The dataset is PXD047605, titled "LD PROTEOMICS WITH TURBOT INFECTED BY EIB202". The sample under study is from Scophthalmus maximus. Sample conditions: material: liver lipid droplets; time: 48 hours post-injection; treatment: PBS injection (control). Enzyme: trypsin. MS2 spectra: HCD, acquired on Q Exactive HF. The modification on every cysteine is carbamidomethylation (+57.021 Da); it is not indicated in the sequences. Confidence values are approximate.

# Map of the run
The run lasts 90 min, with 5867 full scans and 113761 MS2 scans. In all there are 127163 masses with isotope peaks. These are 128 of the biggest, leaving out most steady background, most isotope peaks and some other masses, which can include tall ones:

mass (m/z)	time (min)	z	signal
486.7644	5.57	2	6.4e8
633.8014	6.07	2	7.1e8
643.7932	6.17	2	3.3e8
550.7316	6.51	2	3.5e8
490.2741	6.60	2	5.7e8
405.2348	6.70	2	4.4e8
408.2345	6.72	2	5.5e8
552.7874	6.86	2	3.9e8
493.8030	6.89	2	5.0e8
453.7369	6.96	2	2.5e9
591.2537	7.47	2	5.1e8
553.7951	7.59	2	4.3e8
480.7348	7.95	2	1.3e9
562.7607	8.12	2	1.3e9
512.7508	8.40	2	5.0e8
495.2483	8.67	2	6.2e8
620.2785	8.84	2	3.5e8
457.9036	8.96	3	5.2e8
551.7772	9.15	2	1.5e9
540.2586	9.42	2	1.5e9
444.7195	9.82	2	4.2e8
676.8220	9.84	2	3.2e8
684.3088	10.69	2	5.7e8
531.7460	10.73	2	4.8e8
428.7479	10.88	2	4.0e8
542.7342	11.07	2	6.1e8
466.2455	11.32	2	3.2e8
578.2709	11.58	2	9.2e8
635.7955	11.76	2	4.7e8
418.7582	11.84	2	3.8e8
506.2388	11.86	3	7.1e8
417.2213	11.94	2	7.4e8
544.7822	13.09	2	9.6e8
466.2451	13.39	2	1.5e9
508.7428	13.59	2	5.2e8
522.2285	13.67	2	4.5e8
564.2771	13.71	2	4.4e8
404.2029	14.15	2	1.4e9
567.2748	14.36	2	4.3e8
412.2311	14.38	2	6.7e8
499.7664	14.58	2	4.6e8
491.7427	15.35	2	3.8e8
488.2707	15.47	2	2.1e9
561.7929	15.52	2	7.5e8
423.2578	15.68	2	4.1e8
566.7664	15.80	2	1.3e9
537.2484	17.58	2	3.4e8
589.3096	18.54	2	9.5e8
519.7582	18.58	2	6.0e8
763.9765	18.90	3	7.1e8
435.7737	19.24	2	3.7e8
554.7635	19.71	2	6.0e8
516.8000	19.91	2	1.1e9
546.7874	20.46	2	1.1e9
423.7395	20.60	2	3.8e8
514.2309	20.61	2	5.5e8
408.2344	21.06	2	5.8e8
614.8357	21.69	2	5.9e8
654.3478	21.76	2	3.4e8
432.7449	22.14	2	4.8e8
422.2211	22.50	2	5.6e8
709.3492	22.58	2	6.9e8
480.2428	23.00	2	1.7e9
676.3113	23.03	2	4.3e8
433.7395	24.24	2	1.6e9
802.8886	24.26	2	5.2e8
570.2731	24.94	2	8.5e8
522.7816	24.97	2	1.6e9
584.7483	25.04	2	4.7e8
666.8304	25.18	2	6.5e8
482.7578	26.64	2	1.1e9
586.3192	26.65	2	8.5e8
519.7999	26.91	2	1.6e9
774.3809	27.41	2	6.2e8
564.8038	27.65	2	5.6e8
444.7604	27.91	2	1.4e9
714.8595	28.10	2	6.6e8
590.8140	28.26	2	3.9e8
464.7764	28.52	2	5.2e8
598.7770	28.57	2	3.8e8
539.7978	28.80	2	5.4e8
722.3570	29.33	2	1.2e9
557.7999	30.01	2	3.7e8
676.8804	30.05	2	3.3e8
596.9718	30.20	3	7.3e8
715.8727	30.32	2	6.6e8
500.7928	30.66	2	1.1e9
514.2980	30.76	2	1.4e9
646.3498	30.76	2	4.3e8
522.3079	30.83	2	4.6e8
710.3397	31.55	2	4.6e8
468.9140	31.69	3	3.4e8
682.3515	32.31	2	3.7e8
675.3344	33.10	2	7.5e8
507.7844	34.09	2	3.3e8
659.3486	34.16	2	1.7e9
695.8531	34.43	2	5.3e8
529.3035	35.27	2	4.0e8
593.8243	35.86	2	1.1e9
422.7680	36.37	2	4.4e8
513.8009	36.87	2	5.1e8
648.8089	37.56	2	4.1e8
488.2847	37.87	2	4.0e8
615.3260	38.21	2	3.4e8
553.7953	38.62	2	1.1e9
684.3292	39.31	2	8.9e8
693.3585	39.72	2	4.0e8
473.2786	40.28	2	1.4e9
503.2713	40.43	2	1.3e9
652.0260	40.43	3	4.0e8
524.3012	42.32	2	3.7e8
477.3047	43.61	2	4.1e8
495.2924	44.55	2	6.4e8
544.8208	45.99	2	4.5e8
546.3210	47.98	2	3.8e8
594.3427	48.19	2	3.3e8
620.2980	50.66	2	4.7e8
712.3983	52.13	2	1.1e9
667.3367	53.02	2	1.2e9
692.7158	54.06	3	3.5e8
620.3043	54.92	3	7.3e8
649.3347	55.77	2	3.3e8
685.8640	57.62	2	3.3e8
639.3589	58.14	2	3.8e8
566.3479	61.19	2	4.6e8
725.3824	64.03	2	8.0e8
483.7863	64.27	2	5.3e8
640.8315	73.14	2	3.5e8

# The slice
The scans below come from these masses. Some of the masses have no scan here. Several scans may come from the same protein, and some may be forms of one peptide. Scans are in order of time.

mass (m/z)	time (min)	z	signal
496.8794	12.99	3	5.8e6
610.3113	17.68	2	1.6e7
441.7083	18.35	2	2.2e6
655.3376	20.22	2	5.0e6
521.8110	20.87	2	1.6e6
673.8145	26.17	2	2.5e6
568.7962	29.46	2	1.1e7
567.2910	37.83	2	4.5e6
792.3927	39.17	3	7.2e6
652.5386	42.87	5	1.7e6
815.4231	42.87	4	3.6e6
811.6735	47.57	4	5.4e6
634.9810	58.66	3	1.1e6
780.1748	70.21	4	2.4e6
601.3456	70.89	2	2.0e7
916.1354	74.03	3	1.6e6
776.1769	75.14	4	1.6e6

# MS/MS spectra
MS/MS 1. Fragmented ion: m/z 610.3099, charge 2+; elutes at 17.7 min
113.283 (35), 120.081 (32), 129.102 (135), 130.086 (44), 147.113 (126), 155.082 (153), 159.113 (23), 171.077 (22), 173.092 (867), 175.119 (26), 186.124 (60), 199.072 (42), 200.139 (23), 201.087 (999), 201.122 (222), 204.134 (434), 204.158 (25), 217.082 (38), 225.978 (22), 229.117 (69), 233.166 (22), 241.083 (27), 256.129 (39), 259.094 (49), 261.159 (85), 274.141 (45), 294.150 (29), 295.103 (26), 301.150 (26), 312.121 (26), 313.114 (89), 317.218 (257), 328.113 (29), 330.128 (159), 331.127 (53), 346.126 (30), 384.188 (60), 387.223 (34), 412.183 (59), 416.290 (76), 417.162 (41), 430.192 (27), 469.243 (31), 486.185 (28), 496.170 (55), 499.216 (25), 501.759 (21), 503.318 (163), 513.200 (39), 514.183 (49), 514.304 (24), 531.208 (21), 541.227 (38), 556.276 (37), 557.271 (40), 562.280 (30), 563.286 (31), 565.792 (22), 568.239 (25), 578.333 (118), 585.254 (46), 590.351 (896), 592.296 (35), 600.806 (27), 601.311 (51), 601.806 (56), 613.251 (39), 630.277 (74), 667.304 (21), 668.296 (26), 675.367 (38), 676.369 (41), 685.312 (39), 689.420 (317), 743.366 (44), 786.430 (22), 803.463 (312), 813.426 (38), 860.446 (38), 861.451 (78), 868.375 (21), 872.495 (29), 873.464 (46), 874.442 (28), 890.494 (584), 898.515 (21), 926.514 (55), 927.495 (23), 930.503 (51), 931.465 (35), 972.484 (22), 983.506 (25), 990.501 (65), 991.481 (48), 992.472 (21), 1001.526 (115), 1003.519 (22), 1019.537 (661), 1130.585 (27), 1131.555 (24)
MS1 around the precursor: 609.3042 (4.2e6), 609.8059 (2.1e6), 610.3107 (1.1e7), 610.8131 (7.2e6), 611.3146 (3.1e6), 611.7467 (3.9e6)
Peptide matches:
#1 AEESNVSSVLGK | 0.99
Source protein: Dimethylglycine dehydrogenase, mitochondrial (DMGDH, A0A2U9B9R3)
Annotated peaks: 147.113 is y1, 204.134 is y2, 317.218 is y3, 416.290 is y4, 503.318 is y5, 590.351 is y6, 689.420 is y7, 803.463 is y8, 890.494 is y9, 1019.537 is y10, 201.087 is b2, 330.128 is b3, 417.162 is b4, 531.208 is b5, 630.277 is b6, 129.102 is y1-H2O, 130.086 is y1-NH3, 186.124 is y2-H2O, 786.430 is y8-NH3, 873.464 is y9-NH3, 1001.526 is y10-H2O, 501.759 is y10-NH3^2, 1131.555 is y11-NH3, 565.792 is y11-H2O^2, 312.121 is b3-H2O, 513.200 is b5-H2O, 514.183 is b5-NH3, 613.251 is b6-NH3, 173.092 is a2, 601.311 is prec-H2O^2, 199.072 is internal-ES-H2O, 217.082 is internal-ES, 241.083 is internal-EE-H2O, 256.129 is internal-VSS-H2O, 259.094 is internal-EE, 274.141 is internal-VSS, 301.150 is internal-SNV, 313.114 is internal-ESN-H2O, 328.113 is internal-EES-H2O, 331.127 is internal-ESN, 346.126 is internal-EES, 387.223 is internal-SSVL, 430.192 is internal-ESNV

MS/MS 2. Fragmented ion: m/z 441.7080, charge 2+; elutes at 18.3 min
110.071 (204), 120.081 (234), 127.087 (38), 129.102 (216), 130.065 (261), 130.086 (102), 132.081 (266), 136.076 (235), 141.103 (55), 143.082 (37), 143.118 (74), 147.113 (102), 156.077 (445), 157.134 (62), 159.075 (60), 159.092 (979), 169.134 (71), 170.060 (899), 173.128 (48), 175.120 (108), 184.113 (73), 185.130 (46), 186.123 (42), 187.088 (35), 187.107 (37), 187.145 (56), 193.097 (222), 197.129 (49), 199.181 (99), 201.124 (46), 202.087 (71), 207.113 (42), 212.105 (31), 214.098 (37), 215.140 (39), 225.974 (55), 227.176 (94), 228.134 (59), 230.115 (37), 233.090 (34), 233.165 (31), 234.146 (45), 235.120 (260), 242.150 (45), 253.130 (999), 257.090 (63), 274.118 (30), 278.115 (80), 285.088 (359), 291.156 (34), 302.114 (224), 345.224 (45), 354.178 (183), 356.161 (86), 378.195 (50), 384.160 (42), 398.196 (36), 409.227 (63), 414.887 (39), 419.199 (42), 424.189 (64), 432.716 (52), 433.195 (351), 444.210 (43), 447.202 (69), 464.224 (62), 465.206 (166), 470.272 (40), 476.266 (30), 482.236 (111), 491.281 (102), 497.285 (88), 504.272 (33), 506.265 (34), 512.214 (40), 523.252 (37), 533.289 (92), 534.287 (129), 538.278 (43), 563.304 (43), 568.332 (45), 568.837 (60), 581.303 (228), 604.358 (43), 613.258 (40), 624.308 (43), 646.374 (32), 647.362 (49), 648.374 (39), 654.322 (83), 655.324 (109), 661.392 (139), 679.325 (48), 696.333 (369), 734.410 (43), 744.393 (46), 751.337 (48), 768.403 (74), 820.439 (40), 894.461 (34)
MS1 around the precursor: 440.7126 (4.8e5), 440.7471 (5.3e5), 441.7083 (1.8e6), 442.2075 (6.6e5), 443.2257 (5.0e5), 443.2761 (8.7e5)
Peptide matches:
#1 WDVQTPH | 0.99
Source protein: Dimethylglycine dehydrogenase, mitochondrial (DMGDH, A0A2U9B9R3)
Annotated peaks: 156.077 is y1, 253.130 is y2, 354.178 is y3, 482.236 is y4, 581.303 is y5, 291.156 is y5^2, 696.333 is y6, 302.114 is b2, 235.120 is y2-H2O, 464.224 is y4-H2O, 465.206 is y4-NH3, 512.214 is b4-NH3, 613.258 is b5-NH3, 274.118 is a2, 433.195 is prec-NH3^2, 444.210 is internal-DVQT, 110.071 is H immonium, 159.092 is W immonium

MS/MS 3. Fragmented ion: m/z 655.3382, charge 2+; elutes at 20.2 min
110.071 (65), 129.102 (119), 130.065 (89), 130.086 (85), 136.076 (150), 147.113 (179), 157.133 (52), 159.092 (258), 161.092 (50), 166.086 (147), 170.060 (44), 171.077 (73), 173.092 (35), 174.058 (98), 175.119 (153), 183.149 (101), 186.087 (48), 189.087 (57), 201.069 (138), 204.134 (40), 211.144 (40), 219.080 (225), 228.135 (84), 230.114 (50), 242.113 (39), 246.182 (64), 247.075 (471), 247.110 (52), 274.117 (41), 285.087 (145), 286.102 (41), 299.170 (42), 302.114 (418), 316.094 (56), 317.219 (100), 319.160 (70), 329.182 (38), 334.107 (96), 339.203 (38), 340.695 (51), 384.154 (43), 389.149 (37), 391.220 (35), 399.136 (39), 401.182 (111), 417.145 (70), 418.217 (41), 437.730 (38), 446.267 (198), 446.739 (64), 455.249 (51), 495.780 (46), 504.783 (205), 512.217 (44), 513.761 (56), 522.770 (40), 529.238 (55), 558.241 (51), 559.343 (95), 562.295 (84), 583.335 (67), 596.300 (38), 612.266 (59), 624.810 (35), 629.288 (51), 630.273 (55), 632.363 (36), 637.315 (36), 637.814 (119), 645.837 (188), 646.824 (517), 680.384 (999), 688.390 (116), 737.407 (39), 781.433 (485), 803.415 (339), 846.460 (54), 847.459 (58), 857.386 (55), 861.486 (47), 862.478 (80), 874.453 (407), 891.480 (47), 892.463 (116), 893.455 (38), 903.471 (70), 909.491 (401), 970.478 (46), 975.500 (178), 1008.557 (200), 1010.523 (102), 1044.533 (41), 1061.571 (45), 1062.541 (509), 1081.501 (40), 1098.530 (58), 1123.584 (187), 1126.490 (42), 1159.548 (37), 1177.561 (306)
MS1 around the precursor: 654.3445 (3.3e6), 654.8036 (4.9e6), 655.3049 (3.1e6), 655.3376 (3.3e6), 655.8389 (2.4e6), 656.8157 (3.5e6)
Compared with scan 2, the neutral mass is about 427.26 Da heavier. The peaks in common include scan 2's b2. Moved by the same mass: that scan's y1 to 583.335 (y5 here), y2 to 680.384 (y6 here), y3 to 781.433 (y7 here), y4 to 909.491 (y8 here), y5 to 1008.557 (y9 here).
Peptide matches:
#1 WDVQTPHGTIR | 0.99
Source protein: Dimethylglycine dehydrogenase, mitochondrial (DMGDH, A0A2U9B9R3)
Annotated peaks: 175.119 is y1, 446.267 is y4, 583.335 is y5, 680.384 is y6, 340.695 is y6^2, 781.433 is y7, 391.220 is y7^2, 909.491 is y8, 455.249 is y8^2, 1008.557 is y9, 504.783 is y9^2, 1123.584 is y10, 562.295 is y10^2, 302.114 is b2, 401.182 is b3, 529.238 is b4, 891.480 is y8-H2O, 892.463 is y8-NH3, 446.739 is y8-NH3^2, 495.780 is y9-H2O^2, 512.217 is b4-NH3, 274.117 is a2, 646.824 is prec-NH3^2, 228.135 is internal-VQ, 230.114 is internal-QT, 329.182 is internal-VQT, 110.071 is H immonium, 159.092 is W immonium
Further peaks fit a co-eluting peptide: MDSTANEIEAVK (2+), giving 147.113 is y1, 246.182 is y2, 247.075 is b2, 317.219 is y3, 334.107 is b3, 559.343 is y5, 688.390 is y6

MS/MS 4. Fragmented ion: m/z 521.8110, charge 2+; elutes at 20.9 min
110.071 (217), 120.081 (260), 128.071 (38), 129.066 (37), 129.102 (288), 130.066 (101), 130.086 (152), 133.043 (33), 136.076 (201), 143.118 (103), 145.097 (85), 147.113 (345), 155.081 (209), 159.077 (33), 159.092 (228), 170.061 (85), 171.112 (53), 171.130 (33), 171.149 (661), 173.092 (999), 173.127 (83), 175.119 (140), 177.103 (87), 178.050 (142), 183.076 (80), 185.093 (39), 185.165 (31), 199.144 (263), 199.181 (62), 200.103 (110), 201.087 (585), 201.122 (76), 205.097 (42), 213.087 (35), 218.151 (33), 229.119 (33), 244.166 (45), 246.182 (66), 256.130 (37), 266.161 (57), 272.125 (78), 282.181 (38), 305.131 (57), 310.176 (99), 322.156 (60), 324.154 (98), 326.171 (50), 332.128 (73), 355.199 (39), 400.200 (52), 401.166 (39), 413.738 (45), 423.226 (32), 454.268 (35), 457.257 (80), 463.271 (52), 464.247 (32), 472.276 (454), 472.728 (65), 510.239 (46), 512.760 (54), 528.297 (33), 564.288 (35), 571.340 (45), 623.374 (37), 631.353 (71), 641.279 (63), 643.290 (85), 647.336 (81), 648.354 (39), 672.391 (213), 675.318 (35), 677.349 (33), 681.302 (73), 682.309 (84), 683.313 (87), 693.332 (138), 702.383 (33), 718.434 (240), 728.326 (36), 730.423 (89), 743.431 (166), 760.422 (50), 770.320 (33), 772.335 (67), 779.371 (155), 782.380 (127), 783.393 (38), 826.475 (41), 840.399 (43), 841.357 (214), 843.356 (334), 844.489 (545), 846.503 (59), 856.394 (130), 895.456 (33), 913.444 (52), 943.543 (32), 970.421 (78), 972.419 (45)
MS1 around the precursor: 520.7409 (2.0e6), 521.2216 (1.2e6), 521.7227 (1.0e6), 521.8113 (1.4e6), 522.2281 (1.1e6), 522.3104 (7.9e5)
Peptide matches:
#1 VVTATVPEVK | 0.99
Source protein: Dimethylglycine dehydrogenase, mitochondrial (DMGDH, A0A2U9B9R3)
Annotated peaks: 147.113 is y1, 246.182 is y2, 672.391 is y6, 743.431 is y7, 844.489 is y8, 943.543 is y9, 199.144 is b2, 472.276 is b5, 571.340 is b6, 129.102 is y1-H2O, 130.086 is y1-NH3, 826.475 is y8-H2O, 413.738 is y8-H2O^2, 463.271 is y9-H2O^2, 282.181 is b3-H2O, 454.268 is b5-H2O, 171.149 is a2, 326.171 is internal-VPE

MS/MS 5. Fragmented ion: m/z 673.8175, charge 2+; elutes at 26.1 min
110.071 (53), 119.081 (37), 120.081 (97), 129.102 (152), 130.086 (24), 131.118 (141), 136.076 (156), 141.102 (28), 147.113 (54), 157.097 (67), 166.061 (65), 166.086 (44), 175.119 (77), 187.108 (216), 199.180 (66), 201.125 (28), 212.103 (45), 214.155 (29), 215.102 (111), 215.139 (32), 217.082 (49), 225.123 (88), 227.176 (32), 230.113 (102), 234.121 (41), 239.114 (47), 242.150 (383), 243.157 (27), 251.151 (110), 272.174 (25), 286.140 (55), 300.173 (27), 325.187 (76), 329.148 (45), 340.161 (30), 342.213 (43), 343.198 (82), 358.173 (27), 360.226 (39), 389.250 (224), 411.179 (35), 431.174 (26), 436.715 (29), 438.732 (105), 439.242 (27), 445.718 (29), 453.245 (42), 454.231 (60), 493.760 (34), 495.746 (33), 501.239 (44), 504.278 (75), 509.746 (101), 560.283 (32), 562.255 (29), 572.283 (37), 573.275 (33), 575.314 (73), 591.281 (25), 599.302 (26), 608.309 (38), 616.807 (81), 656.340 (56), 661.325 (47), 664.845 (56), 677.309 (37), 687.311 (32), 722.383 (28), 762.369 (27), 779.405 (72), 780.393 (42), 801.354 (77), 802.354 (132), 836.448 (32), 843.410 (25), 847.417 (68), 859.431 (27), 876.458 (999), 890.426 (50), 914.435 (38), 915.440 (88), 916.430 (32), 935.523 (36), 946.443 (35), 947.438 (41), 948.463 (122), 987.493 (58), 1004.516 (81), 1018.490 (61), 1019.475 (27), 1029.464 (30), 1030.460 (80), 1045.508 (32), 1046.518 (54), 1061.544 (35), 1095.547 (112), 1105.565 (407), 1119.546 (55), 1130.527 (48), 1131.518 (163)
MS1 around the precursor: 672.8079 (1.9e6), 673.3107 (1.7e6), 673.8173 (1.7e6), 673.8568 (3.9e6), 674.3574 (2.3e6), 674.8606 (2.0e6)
Peptide matches:
#1 THWHVTQQYF | 0.80
Source protein: Dimethylglycine dehydrogenase, mitochondrial (DMGDH, A0A2U9B9R3), if the peptide is right
Annotated peaks: 166.086 is y1, 329.148 is y2, 239.114 is b2, 562.255 is b4, 661.325 is b5, 762.369 is b6, 890.426 is b7, 445.718 is b7^2, 1018.490 is b8, 509.746 is b8^2, 591.281 is b9^2, 436.715 is b7-H2O^2, 501.239 is b8-NH3^2, 110.071 is H immonium, 120.081 is F immonium, 136.076 is Y immonium

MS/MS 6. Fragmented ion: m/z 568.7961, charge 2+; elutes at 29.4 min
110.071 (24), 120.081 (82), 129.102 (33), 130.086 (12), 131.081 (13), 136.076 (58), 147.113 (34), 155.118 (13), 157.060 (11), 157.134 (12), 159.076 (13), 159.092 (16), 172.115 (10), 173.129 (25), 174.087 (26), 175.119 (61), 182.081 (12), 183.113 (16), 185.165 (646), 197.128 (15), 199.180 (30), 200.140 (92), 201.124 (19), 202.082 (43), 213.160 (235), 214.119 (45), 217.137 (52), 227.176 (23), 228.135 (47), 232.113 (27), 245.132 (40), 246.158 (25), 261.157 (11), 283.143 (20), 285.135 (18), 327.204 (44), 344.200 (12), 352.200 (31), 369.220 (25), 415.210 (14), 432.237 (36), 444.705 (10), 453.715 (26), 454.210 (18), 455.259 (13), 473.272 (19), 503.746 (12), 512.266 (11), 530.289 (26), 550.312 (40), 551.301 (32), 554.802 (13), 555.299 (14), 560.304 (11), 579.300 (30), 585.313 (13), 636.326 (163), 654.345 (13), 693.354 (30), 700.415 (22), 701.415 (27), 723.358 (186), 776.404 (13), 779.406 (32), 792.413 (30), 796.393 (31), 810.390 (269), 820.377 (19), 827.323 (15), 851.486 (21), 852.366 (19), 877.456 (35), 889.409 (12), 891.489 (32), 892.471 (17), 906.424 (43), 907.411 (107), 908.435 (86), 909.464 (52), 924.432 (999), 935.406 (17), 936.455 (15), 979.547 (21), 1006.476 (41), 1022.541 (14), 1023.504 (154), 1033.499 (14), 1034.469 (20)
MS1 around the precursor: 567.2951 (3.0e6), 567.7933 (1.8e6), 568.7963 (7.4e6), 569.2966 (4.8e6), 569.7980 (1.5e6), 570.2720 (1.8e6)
Peptide matches:
#1 IVNSSGFWAR | 0.99
Source protein: Dimethylglycine dehydrogenase, mitochondrial (DMGDH, A0A2U9B9R3)
Annotated peaks: 175.119 is y1, 246.158 is y2, 432.237 is y3, 579.300 is y4, 636.326 is y5, 723.358 is y6, 810.390 is y7, 924.432 is y8, 1023.504 is y9, 213.160 is b2, 327.204 is b3, 415.210 is y3-NH3, 906.424 is y8-H2O, 907.411 is y8-NH3, 453.715 is y8-H2O^2, 454.210 is y8-NH3^2, 1006.476 is y9-NH3, 503.746 is y9-NH3^2, 185.165 is a2, 174.087 is internal-NS-CO, 202.082 is internal-NS, 214.119 is internal-VN, 120.081 is F immonium, 159.092 is W immonium

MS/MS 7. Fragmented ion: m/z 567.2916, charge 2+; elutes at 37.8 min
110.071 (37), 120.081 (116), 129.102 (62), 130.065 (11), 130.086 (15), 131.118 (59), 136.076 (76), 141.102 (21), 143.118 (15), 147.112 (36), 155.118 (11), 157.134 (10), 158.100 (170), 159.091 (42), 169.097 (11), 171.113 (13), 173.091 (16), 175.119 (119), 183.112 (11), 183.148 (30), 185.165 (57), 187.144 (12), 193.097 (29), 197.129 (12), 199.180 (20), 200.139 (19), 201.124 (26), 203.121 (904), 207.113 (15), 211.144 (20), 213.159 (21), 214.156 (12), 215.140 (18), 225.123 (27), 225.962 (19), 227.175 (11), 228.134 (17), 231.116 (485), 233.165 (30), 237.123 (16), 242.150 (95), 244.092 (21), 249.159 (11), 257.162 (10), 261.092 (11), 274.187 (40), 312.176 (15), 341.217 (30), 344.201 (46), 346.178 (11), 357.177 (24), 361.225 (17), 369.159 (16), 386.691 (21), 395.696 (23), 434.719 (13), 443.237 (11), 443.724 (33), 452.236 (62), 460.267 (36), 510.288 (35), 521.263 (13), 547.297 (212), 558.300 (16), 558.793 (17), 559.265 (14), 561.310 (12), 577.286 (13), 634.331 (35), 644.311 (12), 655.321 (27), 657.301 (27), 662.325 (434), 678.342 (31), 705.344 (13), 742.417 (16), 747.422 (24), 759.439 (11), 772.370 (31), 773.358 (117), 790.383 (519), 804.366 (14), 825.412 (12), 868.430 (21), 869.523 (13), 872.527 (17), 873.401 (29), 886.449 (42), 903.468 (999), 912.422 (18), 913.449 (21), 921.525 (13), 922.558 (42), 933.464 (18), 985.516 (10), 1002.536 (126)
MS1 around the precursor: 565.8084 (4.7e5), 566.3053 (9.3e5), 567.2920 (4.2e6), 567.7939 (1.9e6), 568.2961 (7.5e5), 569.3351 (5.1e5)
Peptide matches:
#1 MVLQDSWVR | 0.99
Source protein: Dimethylglycine dehydrogenase, mitochondrial (DMGDH, A0A2U9B9R3)
Annotated peaks: 175.119 is y1, 274.187 is y2, 460.267 is y3, 547.297 is y4, 662.325 is y5, 790.383 is y6, 395.696 is y6^2, 903.468 is y7, 452.236 is y7^2, 1002.536 is y8, 231.116 is b2, 344.201 is b3, 257.162 is y2-NH3, 443.237 is y3-NH3, 644.311 is y5-H2O, 772.370 is y6-H2O, 773.358 is y6-NH3, 386.691 is y6-H2O^2, 886.449 is y7-NH3, 443.724 is y7-NH3^2, 985.516 is y8-NH3, 203.121 is a2, 185.165 is internal-VL-CO, 213.159 is internal-VL, 214.156 is internal-LQ-CO, 242.150 is internal-LQ, 244.092 is internal-QD, 341.217 is internal-VLQ, 357.177 is internal-LQD, 159.091 is W immonium

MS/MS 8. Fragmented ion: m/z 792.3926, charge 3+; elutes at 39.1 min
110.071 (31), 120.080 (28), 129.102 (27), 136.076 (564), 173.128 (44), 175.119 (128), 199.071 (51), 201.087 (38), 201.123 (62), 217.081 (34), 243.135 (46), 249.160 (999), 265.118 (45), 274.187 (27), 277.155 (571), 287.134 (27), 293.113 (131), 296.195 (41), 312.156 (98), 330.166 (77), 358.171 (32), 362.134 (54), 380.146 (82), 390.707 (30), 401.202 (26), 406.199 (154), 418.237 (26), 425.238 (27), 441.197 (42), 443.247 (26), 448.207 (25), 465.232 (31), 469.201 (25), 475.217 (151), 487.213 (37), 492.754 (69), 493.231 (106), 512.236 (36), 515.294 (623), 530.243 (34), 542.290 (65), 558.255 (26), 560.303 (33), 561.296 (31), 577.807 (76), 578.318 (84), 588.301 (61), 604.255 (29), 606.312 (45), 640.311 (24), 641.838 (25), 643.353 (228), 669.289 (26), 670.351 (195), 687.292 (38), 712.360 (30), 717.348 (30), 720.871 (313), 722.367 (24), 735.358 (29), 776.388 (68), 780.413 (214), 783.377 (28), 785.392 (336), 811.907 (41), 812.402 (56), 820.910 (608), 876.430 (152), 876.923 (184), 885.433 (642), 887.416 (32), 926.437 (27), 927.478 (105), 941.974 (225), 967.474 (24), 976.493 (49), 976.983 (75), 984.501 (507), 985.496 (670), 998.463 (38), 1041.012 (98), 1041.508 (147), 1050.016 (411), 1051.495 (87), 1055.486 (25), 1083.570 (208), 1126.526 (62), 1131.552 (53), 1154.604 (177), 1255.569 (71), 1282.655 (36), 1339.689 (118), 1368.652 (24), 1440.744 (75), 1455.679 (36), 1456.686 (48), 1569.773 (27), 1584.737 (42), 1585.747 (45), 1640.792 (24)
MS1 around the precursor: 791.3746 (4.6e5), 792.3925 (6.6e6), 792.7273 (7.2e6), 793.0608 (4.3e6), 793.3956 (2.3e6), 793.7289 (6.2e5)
Peptide matches:
#1 LYESLEAETGQAVGFHQPGSVR | 0.99
Source protein: Dimethylglycine dehydrogenase, mitochondrial (DMGDH, A0A2U9B9R3)
Annotated peaks: 175.119 is y1, 274.187 is y2, 418.237 is y4, 515.294 is y5, 643.353 is y6, 780.413 is y7, 390.707 is y7^2, 927.478 is y8, 984.501 is y9, 492.754 is y9^2, 1083.570 is y10, 542.290 is y10^2, 1154.604 is y11, 577.807 is y11^2, 1282.655 is y12, 641.838 is y12^2, 1339.689 is y13, 670.351 is y13^2, 1440.744 is y14, 720.871 is y14^2, 1569.773 is y15, 785.392 is y15^2, 820.910 is y16^2, 885.433 is y17^2, 941.974 is y18^2, 985.496 is y19^2, 1050.016 is y20^2, 1131.552 is y21^2, 277.155 is b2, 406.199 is b3, 493.231 is b4, 606.312 is b5, 735.358 is b6, 1051.495 is b20^2, 967.474 is y9-NH3, 712.360 is y14-NH3^2, 776.388 is y15-H2O^2, 811.907 is y16-H2O^2, 812.402 is y16-NH3^2, 876.430 is y17-H2O^2, 876.923 is y17-NH3^2, 976.493 is y19-H2O^2, 976.983 is y19-NH3^2, 1041.012 is y20-H2O^2, 1041.508 is y20-NH3^2, 475.217 is b4-H2O, 588.301 is b5-H2O, 717.348 is b6-H2O, 249.160 is a2, 465.232 is a4, 578.318 is a5, 173.128 is internal-SL-CO, 199.071 is internal-ES-H2O, 201.087 is internal-EA, 201.123 is internal-SL, 217.081 is internal-ES, 243.135 is internal-LE, 265.118 is internal-YE-CO, 287.134 is internal-TGQ, 293.113 is internal-YE, 312.156 is internal-ESL-H2O, 330.166 is internal-ESL, 358.171 is internal-TGQA, 362.134 is internal-YES-H2O, 380.146 is internal-YES, 401.202 is internal-SLEA, 110.071 is H immonium, 120.080 is F immonium, 136.076 is Y immonium

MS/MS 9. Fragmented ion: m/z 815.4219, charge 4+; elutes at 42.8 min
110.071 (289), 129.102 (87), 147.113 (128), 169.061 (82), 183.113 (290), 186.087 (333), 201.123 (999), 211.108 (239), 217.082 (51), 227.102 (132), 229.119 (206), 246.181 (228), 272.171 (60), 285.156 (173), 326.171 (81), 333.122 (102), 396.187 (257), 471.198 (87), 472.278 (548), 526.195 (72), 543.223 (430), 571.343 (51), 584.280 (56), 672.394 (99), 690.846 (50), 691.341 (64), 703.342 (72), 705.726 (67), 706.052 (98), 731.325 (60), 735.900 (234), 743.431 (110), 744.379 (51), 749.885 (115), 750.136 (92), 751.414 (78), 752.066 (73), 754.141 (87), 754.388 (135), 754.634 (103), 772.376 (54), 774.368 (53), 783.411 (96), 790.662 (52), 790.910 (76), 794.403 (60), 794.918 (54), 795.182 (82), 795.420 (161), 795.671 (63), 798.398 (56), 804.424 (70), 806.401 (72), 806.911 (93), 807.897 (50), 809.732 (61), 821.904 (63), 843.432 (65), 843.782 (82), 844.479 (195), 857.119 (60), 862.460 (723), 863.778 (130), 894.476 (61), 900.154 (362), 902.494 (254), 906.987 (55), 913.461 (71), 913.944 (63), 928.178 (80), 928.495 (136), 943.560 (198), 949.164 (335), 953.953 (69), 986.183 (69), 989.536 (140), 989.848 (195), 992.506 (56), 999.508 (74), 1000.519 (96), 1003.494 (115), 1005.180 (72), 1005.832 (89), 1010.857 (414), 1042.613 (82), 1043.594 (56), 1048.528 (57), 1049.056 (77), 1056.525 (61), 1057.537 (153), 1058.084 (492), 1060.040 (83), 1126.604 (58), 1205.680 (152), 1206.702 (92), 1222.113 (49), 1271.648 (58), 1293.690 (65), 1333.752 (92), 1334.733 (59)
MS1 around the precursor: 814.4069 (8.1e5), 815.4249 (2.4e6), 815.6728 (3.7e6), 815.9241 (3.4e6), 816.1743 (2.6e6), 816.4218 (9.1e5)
Compared with scan 4, the neutral mass is about 2216.05 Da heavier. Recurring here: that scan's y1, y2, y6, y7, y8 and y9.
Peptide matches:
#1 EVGQM[+15.9949]IGFEHPTIPVHHQYVVTATVPEVK | 0.99
Source protein: Dimethylglycine dehydrogenase, mitochondrial (DMGDH, A0A2U9B9R3)
Annotated peaks: 147.113 is y1, 246.181 is y2, 472.278 is y4, 571.343 is y5, 672.394 is y6, 743.431 is y7, 844.479 is y8, 943.560 is y9, 1042.613 is y10, 1205.680 is y11, 1333.752 is y12, 735.900 is y13^2, 804.424 is y14^2, 902.494 is y16^2, 1058.084 is y19^2, 705.726 is y19^3, 1126.604 is y20^2, 751.414 is y20^3, 862.460 is y23^3, 900.154 is y24^3, 949.164 is y25^3, 1010.857 is y27^3, 229.119 is b2, 1005.180 is b27^3, 129.102 is y1-H2O, 795.420 is y14-H2O^2, 211.108 is b2-H2O, 396.187 is b4-H2O, 543.223 is b5-H2O, 201.123 is a2, 186.087 is internal-GQ, 227.102 is internal-PE, 285.156 is internal-VGQ, 326.171 is internal-VPE, 333.122 is internal-GQM[+15.9949], 471.198 is internal-GFEH, 110.071 is H immonium

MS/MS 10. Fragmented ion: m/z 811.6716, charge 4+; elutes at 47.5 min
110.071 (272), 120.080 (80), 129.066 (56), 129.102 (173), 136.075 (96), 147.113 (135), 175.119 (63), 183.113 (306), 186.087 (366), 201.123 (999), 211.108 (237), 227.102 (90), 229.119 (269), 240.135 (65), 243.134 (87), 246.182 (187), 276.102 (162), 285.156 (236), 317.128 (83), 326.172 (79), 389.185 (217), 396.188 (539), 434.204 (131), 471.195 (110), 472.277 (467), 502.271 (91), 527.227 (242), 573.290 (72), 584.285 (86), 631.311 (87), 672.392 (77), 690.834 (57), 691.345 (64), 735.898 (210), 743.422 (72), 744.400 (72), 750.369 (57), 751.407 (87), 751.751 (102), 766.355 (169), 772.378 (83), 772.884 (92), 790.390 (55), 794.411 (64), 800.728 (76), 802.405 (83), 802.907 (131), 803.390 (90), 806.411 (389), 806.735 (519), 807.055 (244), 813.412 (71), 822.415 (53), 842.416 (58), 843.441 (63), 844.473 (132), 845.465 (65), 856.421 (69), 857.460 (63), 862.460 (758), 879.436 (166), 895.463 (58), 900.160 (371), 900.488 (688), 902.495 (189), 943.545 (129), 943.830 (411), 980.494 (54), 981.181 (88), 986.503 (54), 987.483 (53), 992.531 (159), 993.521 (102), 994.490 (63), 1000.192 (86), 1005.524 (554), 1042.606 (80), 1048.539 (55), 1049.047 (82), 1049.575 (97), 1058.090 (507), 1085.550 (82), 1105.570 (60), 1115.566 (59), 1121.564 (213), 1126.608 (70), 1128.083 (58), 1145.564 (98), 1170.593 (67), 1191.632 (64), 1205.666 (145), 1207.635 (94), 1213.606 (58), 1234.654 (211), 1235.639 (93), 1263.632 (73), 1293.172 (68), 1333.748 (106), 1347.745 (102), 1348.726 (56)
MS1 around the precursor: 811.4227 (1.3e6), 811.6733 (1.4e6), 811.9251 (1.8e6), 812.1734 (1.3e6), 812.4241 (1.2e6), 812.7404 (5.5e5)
Peptide matches:
#1 EVGQMIGFEHPTIPVHHQYVVTATVPEVK at M+1 | 0.99
Source protein: Dimethylglycine dehydrogenase, mitochondrial (DMGDH, A0A2U9B9R3)
Annotated peaks: 147.113 is y1, 246.182 is y2, 472.277 is y4, 672.392 is y6, 743.422 is y7, 844.473 is y8, 943.545 is y9, 1042.606 is y10, 1205.666 is y11, 1333.748 is y12, 735.898 is y13^2, 902.495 is y16^2, 1058.090 is y19^2, 1126.608 is y20^2, 751.407 is y20^3, 794.411 is y21^3, 843.441 is y22^3, 1293.172 is y23^2, 862.460 is y23^3, 900.160 is y24^3, 943.830 is y25^3, 986.503 is y26^3, 1005.524 is y27^3, 229.119 is b2, 129.102 is y1-H2O, 845.465 is y15-NH3^2, 1049.575 is y19-NH3^2, 211.108 is b2-H2O, 396.188 is b4-H2O, 527.227 is b5-H2O, 201.123 is a2, 186.087 is internal-GQ, 227.102 is internal-PE, 285.156 is internal-VGQ, 317.128 is internal-GQM, 326.172 is internal-VPE, 471.195 is internal-GFEH, 110.071 is H immonium, 120.080 is F immonium, 136.075 is Y immonium, 900.488 is y24^3 iso1

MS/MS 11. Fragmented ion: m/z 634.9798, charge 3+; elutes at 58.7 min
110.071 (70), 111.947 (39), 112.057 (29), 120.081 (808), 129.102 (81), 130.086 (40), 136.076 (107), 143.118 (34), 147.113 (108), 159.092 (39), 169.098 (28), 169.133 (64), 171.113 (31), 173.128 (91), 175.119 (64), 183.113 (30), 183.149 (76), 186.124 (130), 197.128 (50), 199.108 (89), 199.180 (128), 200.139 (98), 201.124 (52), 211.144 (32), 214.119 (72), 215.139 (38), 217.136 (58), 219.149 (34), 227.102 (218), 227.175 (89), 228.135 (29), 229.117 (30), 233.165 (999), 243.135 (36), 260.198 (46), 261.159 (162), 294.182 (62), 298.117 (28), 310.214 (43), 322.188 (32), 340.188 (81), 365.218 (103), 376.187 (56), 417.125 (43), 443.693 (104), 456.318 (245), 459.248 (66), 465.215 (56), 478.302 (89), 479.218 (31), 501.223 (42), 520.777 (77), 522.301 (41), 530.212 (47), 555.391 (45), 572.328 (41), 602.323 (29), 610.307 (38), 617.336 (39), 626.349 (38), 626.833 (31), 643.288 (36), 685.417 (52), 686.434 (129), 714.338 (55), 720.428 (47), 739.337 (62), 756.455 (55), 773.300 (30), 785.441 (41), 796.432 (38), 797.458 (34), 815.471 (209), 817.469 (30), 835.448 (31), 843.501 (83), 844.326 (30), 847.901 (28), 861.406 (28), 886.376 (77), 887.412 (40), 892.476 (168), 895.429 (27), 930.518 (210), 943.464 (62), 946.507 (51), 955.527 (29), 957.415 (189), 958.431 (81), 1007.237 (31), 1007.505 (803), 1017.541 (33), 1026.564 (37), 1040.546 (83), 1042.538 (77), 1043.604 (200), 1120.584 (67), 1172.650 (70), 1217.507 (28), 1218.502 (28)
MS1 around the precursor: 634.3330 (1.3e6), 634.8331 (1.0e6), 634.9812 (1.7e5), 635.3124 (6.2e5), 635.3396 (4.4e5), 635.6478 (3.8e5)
Peptide matches:
#1 IMEHVEM[+15.9949]AMEMVPVLK | 0.98
Source protein: Dimethylglycine dehydrogenase, mitochondrial (DMGDH, A0A2U9B9R3)
Annotated peaks: 147.113 is y1, 260.198 is y2, 456.318 is y4, 555.391 is y5, 686.434 is y6, 815.471 is y7, 946.507 is y8, 1017.541 is y9, 895.429 is y15^2, 610.307 is b5, 739.337 is b6, 886.376 is b7, 443.693 is b7^2, 957.415 is b8, 479.218 is b8^2, 1217.507 is b10, 129.102 is y1-H2O, 130.086 is y1-NH3, 797.458 is y7-H2O, 217.136 is a2, 110.071 is H immonium, 1218.502 is b10 iso1
Further peaks fit a co-eluting peptide: FIDGDEILAFK (2+), giving 261.159 is b2, 294.182 is y2, 365.218 is y3, 376.187 is b3, 478.302 is y4, 720.428 is y6, 892.476 is y8, 1007.505 is y9, 1120.584 is y10

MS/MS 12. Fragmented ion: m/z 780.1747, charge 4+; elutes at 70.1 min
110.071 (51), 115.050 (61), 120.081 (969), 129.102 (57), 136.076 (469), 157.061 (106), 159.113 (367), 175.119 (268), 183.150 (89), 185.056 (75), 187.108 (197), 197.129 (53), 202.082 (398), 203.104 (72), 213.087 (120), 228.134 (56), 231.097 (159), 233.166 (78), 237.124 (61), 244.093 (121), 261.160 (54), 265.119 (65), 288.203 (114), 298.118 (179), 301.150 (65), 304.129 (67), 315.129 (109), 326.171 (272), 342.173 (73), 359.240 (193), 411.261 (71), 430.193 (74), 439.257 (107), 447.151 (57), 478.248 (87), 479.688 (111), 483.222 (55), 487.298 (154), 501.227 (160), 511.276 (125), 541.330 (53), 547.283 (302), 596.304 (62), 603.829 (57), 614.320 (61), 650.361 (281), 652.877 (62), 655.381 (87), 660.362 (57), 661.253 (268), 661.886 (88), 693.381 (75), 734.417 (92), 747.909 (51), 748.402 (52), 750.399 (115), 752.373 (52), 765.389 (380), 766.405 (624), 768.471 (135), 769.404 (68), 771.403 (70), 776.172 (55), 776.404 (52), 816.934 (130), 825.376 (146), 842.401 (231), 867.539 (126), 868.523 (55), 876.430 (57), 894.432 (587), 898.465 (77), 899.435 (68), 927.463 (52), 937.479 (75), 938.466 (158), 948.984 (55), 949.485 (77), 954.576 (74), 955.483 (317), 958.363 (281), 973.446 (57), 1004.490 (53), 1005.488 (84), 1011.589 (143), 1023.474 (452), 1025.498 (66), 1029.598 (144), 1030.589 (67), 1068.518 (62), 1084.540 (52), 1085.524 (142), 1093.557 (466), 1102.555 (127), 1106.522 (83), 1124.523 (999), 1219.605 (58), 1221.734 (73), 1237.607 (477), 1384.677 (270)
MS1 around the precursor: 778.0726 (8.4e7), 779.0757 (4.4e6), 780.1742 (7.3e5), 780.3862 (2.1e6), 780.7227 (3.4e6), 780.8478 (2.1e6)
Peptide matches:
#1 KADIINIVSGPITYTPDLLPM[+15.9949]VGPHQGVR | 0.99
Source protein: Dimethylglycine dehydrogenase, mitochondrial (DMGDH, A0A2U9B9R3)
Annotated peaks: 175.119 is y1, 693.381 is y6, 750.399 is y7, 1093.557 is y10, 547.283 is y10^2, 603.829 is y11^2, 660.362 is y12^2, 766.405 is y14^2, 511.276 is y14^3, 816.934 is y15^2, 898.465 is y16^2, 948.984 is y17^2, 541.330 is b5, 655.381 is b6, 768.471 is b7, 867.539 is b8, 954.576 is b9, 1011.589 is b10, 1221.734 is b12, 661.886 is b13^2, 652.877 is b13-H2O^2, 734.417 is b14-H2O^2, 326.171 is internal-PDL, 439.257 is internal-PDLL, 110.071 is H immonium, 136.076 is Y immonium, 949.485 is y17^2 iso1
Further peaks fit a co-eluting peptide: SVNEALNNLFITEEDYQALR (3+), giving 187.108 is b2, 288.203 is y2, 301.150 is b3, 359.240 is y3, 430.193 is b4, 487.298 is y4, 614.320 is b6, 650.361 is y5, 765.389 is y6, 842.401 is b8, 894.432 is y7, 955.483 is b9, 1023.474 is y8, 1102.555 is b10, 1124.523 is y9, 1237.607 is y10, 1384.677 is y11

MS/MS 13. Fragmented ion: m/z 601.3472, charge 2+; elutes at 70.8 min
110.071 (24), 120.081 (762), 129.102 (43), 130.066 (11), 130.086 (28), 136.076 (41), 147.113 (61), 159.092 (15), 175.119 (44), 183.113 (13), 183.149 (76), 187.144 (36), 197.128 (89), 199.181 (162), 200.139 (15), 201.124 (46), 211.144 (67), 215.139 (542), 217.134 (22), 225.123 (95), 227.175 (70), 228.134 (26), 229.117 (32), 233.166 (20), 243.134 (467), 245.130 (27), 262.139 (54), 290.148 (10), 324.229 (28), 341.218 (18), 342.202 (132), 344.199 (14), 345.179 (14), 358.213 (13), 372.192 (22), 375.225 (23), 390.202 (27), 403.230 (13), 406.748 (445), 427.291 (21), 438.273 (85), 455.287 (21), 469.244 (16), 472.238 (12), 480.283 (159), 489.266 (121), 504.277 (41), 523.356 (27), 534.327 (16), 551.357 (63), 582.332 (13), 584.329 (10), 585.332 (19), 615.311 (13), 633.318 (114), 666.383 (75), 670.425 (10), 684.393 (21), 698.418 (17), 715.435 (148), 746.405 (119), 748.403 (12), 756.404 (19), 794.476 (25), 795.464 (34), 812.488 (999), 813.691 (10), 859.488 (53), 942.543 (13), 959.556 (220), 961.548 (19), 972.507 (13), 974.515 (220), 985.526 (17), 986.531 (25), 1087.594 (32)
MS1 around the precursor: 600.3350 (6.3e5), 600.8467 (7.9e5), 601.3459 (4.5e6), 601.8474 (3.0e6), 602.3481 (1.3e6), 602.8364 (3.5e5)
Peptide matches:
#1 ELFPLLNIDK | 0.99
Source protein: Dimethylglycine dehydrogenase, mitochondrial (DMGDH, A0A2U9B9R3)
Annotated peaks: 147.113 is y1, 262.139 is y2, 375.225 is y3, 489.266 is y4, 715.435 is y6, 812.488 is y7, 406.748 is y7^2, 959.556 is y8, 480.283 is y8^2, 243.134 is b2, 390.202 is b3, 129.102 is y1-H2O, 130.086 is y1-NH3, 472.238 is y4-NH3, 794.476 is y7-H2O, 795.464 is y7-NH3, 225.123 is b2-H2O, 372.192 is b3-H2O, 469.244 is b4-H2O, 582.332 is b5-H2O, 215.139 is a2, 183.149 is internal-PL-CO, 199.181 is internal-LL-CO, 200.139 is internal-LN-CO, 201.124 is internal-ID-CO, 211.144 is internal-PL, 217.134 is internal-FP-CO, 227.175 is internal-LL, 228.134 is internal-LN, 229.117 is internal-ID, 245.130 is internal-FP, 324.229 is internal-PLL, 341.218 is internal-LLN, 358.213 is internal-LFP, 438.273 is internal-PLLN, 551.357 is internal-PLLNI, 666.383 is internal-PLLNID, 120.081 is F immonium

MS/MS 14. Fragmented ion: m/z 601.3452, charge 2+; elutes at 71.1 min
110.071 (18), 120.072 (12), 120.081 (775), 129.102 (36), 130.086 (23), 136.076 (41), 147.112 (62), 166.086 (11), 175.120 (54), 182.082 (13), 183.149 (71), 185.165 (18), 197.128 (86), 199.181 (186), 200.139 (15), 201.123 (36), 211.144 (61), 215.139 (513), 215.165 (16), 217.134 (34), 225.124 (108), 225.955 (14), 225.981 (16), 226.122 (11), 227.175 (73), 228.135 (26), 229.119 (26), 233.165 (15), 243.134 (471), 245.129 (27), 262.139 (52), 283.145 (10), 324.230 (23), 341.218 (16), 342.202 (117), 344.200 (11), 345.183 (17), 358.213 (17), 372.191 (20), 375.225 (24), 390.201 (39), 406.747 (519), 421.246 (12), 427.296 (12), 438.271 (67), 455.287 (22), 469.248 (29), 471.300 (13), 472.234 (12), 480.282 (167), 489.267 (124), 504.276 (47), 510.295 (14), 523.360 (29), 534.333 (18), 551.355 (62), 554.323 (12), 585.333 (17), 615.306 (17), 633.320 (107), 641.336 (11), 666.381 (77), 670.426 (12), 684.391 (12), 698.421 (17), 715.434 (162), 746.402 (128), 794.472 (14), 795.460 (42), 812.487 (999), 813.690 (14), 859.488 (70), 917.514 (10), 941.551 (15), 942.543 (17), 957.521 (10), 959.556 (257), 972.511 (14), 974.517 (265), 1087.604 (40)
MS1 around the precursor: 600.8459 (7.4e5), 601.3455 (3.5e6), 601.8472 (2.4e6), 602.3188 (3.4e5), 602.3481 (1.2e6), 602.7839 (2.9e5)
The same precursor as scan 13 and at about the same time. Shared peaks include that scan's y2, y3, y4, y6, y7, y7^2, y8 and y8^2.
Peptide matches:
#1 ELFPLLNIDK | 0.99
Source protein: Dimethylglycine dehydrogenase, mitochondrial (DMGDH, A0A2U9B9R3)
Annotated peaks: 147.112 is y1, 262.139 is y2, 375.225 is y3, 489.267 is y4, 715.434 is y6, 812.487 is y7, 406.747 is y7^2, 959.556 is y8, 480.282 is y8^2, 243.134 is b2, 390.201 is b3, 129.102 is y1-H2O, 130.086 is y1-NH3, 794.472 is y7-H2O, 795.460 is y7-NH3, 941.551 is y8-H2O, 225.124 is b2-H2O, 372.191 is b3-H2O, 469.248 is b4-H2O, 215.139 is a2, 183.149 is internal-PL-CO, 199.181 is internal-LL-CO, 200.139 is internal-LN-CO, 201.123 is internal-ID-CO, 211.144 is internal-PL, 217.134 is internal-FP-CO, 227.175 is internal-LL, 228.135 is internal-LN, 229.119 is internal-ID, 245.129 is internal-FP, 324.230 is internal-PLL, 341.218 is internal-LLN, 358.213 is internal-LFP, 438.271 is internal-PLLN, 551.355 is internal-PLLNI, 666.381 is internal-PLLNID, 120.081 is F immonium

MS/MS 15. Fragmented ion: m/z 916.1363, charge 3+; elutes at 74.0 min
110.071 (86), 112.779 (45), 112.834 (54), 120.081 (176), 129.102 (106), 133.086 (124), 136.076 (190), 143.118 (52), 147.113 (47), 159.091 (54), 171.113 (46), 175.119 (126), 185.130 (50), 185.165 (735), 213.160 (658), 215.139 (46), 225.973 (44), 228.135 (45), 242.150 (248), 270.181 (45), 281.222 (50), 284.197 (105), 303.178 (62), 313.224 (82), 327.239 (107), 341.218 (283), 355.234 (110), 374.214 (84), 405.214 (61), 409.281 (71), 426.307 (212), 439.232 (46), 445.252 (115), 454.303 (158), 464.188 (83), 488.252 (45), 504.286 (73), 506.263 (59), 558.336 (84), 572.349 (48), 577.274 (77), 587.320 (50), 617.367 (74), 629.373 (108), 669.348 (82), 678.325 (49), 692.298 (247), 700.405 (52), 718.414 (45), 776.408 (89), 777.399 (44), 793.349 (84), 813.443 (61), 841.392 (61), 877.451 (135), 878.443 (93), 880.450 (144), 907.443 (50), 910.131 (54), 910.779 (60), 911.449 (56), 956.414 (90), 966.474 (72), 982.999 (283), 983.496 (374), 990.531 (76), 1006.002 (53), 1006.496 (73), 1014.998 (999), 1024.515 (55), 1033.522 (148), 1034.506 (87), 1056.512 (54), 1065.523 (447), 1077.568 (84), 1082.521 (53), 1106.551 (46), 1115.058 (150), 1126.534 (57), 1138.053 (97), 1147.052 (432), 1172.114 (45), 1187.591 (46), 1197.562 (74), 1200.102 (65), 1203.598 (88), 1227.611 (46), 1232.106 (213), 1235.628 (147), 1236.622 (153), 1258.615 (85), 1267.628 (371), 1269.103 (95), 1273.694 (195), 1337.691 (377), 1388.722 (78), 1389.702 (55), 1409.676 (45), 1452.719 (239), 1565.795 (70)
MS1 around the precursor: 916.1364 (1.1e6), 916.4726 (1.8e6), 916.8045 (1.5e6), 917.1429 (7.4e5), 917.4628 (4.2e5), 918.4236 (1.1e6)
Peptide matches:
#1 VLAGLYTPGDGHIDPYSLTM[+15.9949]ALAAGAR | 0.99
Source protein: Dimethylglycine dehydrogenase, mitochondrial (DMGDH, A0A2U9B9R3)
Annotated peaks: 175.119 is y1, 303.178 is y3, 374.214 is y4, 445.252 is y5, 558.336 is y6, 629.373 is y7, 776.408 is y8, 877.451 is y9, 439.232 is y9^2, 990.531 is y10, 1077.568 is y11, 1337.691 is y13, 669.348 is y13^2, 1452.719 is y14, 1565.795 is y15, 880.450 is y17^2, 966.474 is y19^2, 1014.998 is y20^2, 1065.523 is y21^2, 1147.052 is y22^2, 1203.598 is y23^2, 1232.106 is y24^2, 1267.628 is y25^2, 213.160 is b2, 284.197 is b3, 341.218 is b4, 454.303 is b5, 617.367 is b6, 718.414 is b7, 1273.694 is y13-CH4SO, 1388.722 is y14-CH4SO, 982.999 is y20-CH4SO^2, 1033.522 is y21-CH4SO^2, 1056.512 is y21-H2O^2, 1115.058 is y22-CH4SO^2, 1138.053 is y22-H2O^2, 1200.102 is y24-CH4SO^2, 1235.628 is y25-CH4SO^2, 1258.615 is y25-H2O^2, 700.405 is b7-H2O, 185.165 is a2, 313.224 is a4, 426.307 is a5, 910.131 is prec-H2O^3, 143.118 is internal-GL-CO, 171.113 is internal-GL, 185.130 is internal-LA, 215.139 is internal-LT, 242.150 is internal-LAG, 355.234 is internal-LAGL, 405.214 is internal-AGLY, 464.188 is internal-PGDGH, 577.274 is internal-PGDGHI, 110.071 is H immonium, 136.076 is Y immonium, 983.496 is y20-CH4SO^2 iso1

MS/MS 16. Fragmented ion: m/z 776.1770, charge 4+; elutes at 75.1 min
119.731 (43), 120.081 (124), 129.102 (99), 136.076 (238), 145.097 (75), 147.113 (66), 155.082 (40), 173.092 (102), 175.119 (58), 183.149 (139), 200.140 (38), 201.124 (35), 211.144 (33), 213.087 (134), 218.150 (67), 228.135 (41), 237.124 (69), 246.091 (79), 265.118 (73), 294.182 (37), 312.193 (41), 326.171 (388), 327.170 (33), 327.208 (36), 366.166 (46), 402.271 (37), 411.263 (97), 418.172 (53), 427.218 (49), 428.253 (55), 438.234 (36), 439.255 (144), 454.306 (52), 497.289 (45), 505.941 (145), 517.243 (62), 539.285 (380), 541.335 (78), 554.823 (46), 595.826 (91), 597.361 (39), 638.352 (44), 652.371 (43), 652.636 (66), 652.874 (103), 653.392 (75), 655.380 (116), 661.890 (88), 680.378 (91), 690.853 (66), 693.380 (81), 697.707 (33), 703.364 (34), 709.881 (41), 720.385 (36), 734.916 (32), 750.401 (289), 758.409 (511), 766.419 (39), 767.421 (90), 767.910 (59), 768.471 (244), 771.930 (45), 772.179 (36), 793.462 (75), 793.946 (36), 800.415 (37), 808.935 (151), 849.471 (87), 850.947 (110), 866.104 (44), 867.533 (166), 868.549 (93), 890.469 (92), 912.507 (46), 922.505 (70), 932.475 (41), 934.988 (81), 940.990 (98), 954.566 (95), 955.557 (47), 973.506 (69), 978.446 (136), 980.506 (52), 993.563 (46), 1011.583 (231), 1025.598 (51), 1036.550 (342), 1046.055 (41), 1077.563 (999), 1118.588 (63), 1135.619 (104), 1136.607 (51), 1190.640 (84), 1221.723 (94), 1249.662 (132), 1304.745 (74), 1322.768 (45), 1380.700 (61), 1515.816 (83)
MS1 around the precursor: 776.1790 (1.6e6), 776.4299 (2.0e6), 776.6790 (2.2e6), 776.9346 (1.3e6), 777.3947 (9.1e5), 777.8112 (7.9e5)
Compared with scan 12, the neutral mass is about 15.99 Da lighter. Recurring here: scan 12's b8, b9, b10, b12, b13^2, y1, y6 and y7. Shifted by that mass, divided by the ion's charge: scan 12's y10 to 1077.563, y10^2 to 539.285, y11^2 to 595.826, y12^2 to 652.371, y14^2 to 758.409.
Peptide matches:
#1 KADIINIVSGPITYTPDLLPMVGPHQGVR | 0.99
Source protein: Dimethylglycine dehydrogenase, mitochondrial (DMGDH, A0A2U9B9R3)
Annotated peaks: 175.119 is y1, 693.380 is y6, 750.401 is y7, 849.471 is y8, 980.506 is y9, 1077.563 is y10, 539.285 is y10^2, 1190.640 is y11, 595.826 is y11^2, 652.371 is y12^2, 709.881 is y13^2, 1515.816 is y14, 758.409 is y14^2, 505.941 is y14^3, 808.935 is y15^2, 890.469 is y16^2, 940.990 is y17^2, 1046.055 is y19^2, 697.707 is y19^3, 200.140 is b2, 428.253 is b4, 541.335 is b5, 655.380 is b6, 768.471 is b7, 867.533 is b8, 954.566 is b9, 1011.583 is b10, 554.823 is b11^2, 1221.723 is b12, 1322.768 is b13, 661.890 is b13^2, 793.946 is b15^2, 800.415 is y15-NH3^2, 932.475 is y17-NH3^2, 638.352 is b6-NH3, 993.563 is b10-H2O, 497.289 is b10-H2O^2, 155.082 is internal-GP, 183.149 is internal-PI-CO, 211.144 is internal-PI, 213.087 is internal-PD, 228.135 is internal-IN, 237.124 is internal-TY-CO, 265.118 is internal-TY, 294.182 is internal-PIT-H2O, 312.193 is internal-PIT, 326.171 is internal-PDL, 366.166 is internal-TYT, 427.218 is internal-TPDL, 439.255 is internal-PDLL, 454.306 is internal-IINI, 136.076 is Y immonium

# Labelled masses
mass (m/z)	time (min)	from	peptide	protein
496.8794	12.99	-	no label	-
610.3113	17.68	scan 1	AEESNVSSVLGK	DMGDH
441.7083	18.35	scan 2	WDVQTPH	DMGDH
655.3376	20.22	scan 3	WDVQTPHGTIR	DMGDH
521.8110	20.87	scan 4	VVTATVPEVK	DMGDH
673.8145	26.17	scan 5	THWHVTQQYF (uncertain)	DMGDH, if the peptide is right
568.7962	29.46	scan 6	IVNSSGFWAR	DMGDH
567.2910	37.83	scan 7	MVLQDSWVR	DMGDH
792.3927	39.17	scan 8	LYESLEAETGQAVGFHQPGSVR	DMGDH
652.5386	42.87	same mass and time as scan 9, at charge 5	EVGQM[+15.9949]IGFEHPTIPVHHQYVVTATVPEVK	DMGDH
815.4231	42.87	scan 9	EVGQM[+15.9949]IGFEHPTIPVHHQYVVTATVPEVK	DMGDH
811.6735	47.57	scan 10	EVGQMIGFEHPTIPVHHQYVVTATVPEVK at M+1	DMGDH
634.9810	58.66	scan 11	IMEHVEM[+15.9949]AMEMVPVLK	DMGDH
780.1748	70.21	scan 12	KADIINIVSGPITYTPDLLPM[+15.9949]VGPHQGVR	DMGDH
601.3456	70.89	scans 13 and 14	ELFPLLNIDK	DMGDH
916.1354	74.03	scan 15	VLAGLYTPGDGHIDPYSLTM[+15.9949]ALAAGAR	DMGDH
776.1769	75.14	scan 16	KADIINIVSGPITYTPDLLPMVGPHQGVR	DMGDH

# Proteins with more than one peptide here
- Scans 1, 2, 3, 4, 6, 7, 8, 9, 10, 11, 12, 13, 14, 15 and 16: 12 peptides of Dimethylglycine dehydrogenase, mitochondrial (DMGDH, A0A2U9B9R3). These scans cover residues 38-49, 120-141, 176-212, 235-245, 249-287, 323-331 and 350-394 of its 870 residues. Scan 5 may belong here too.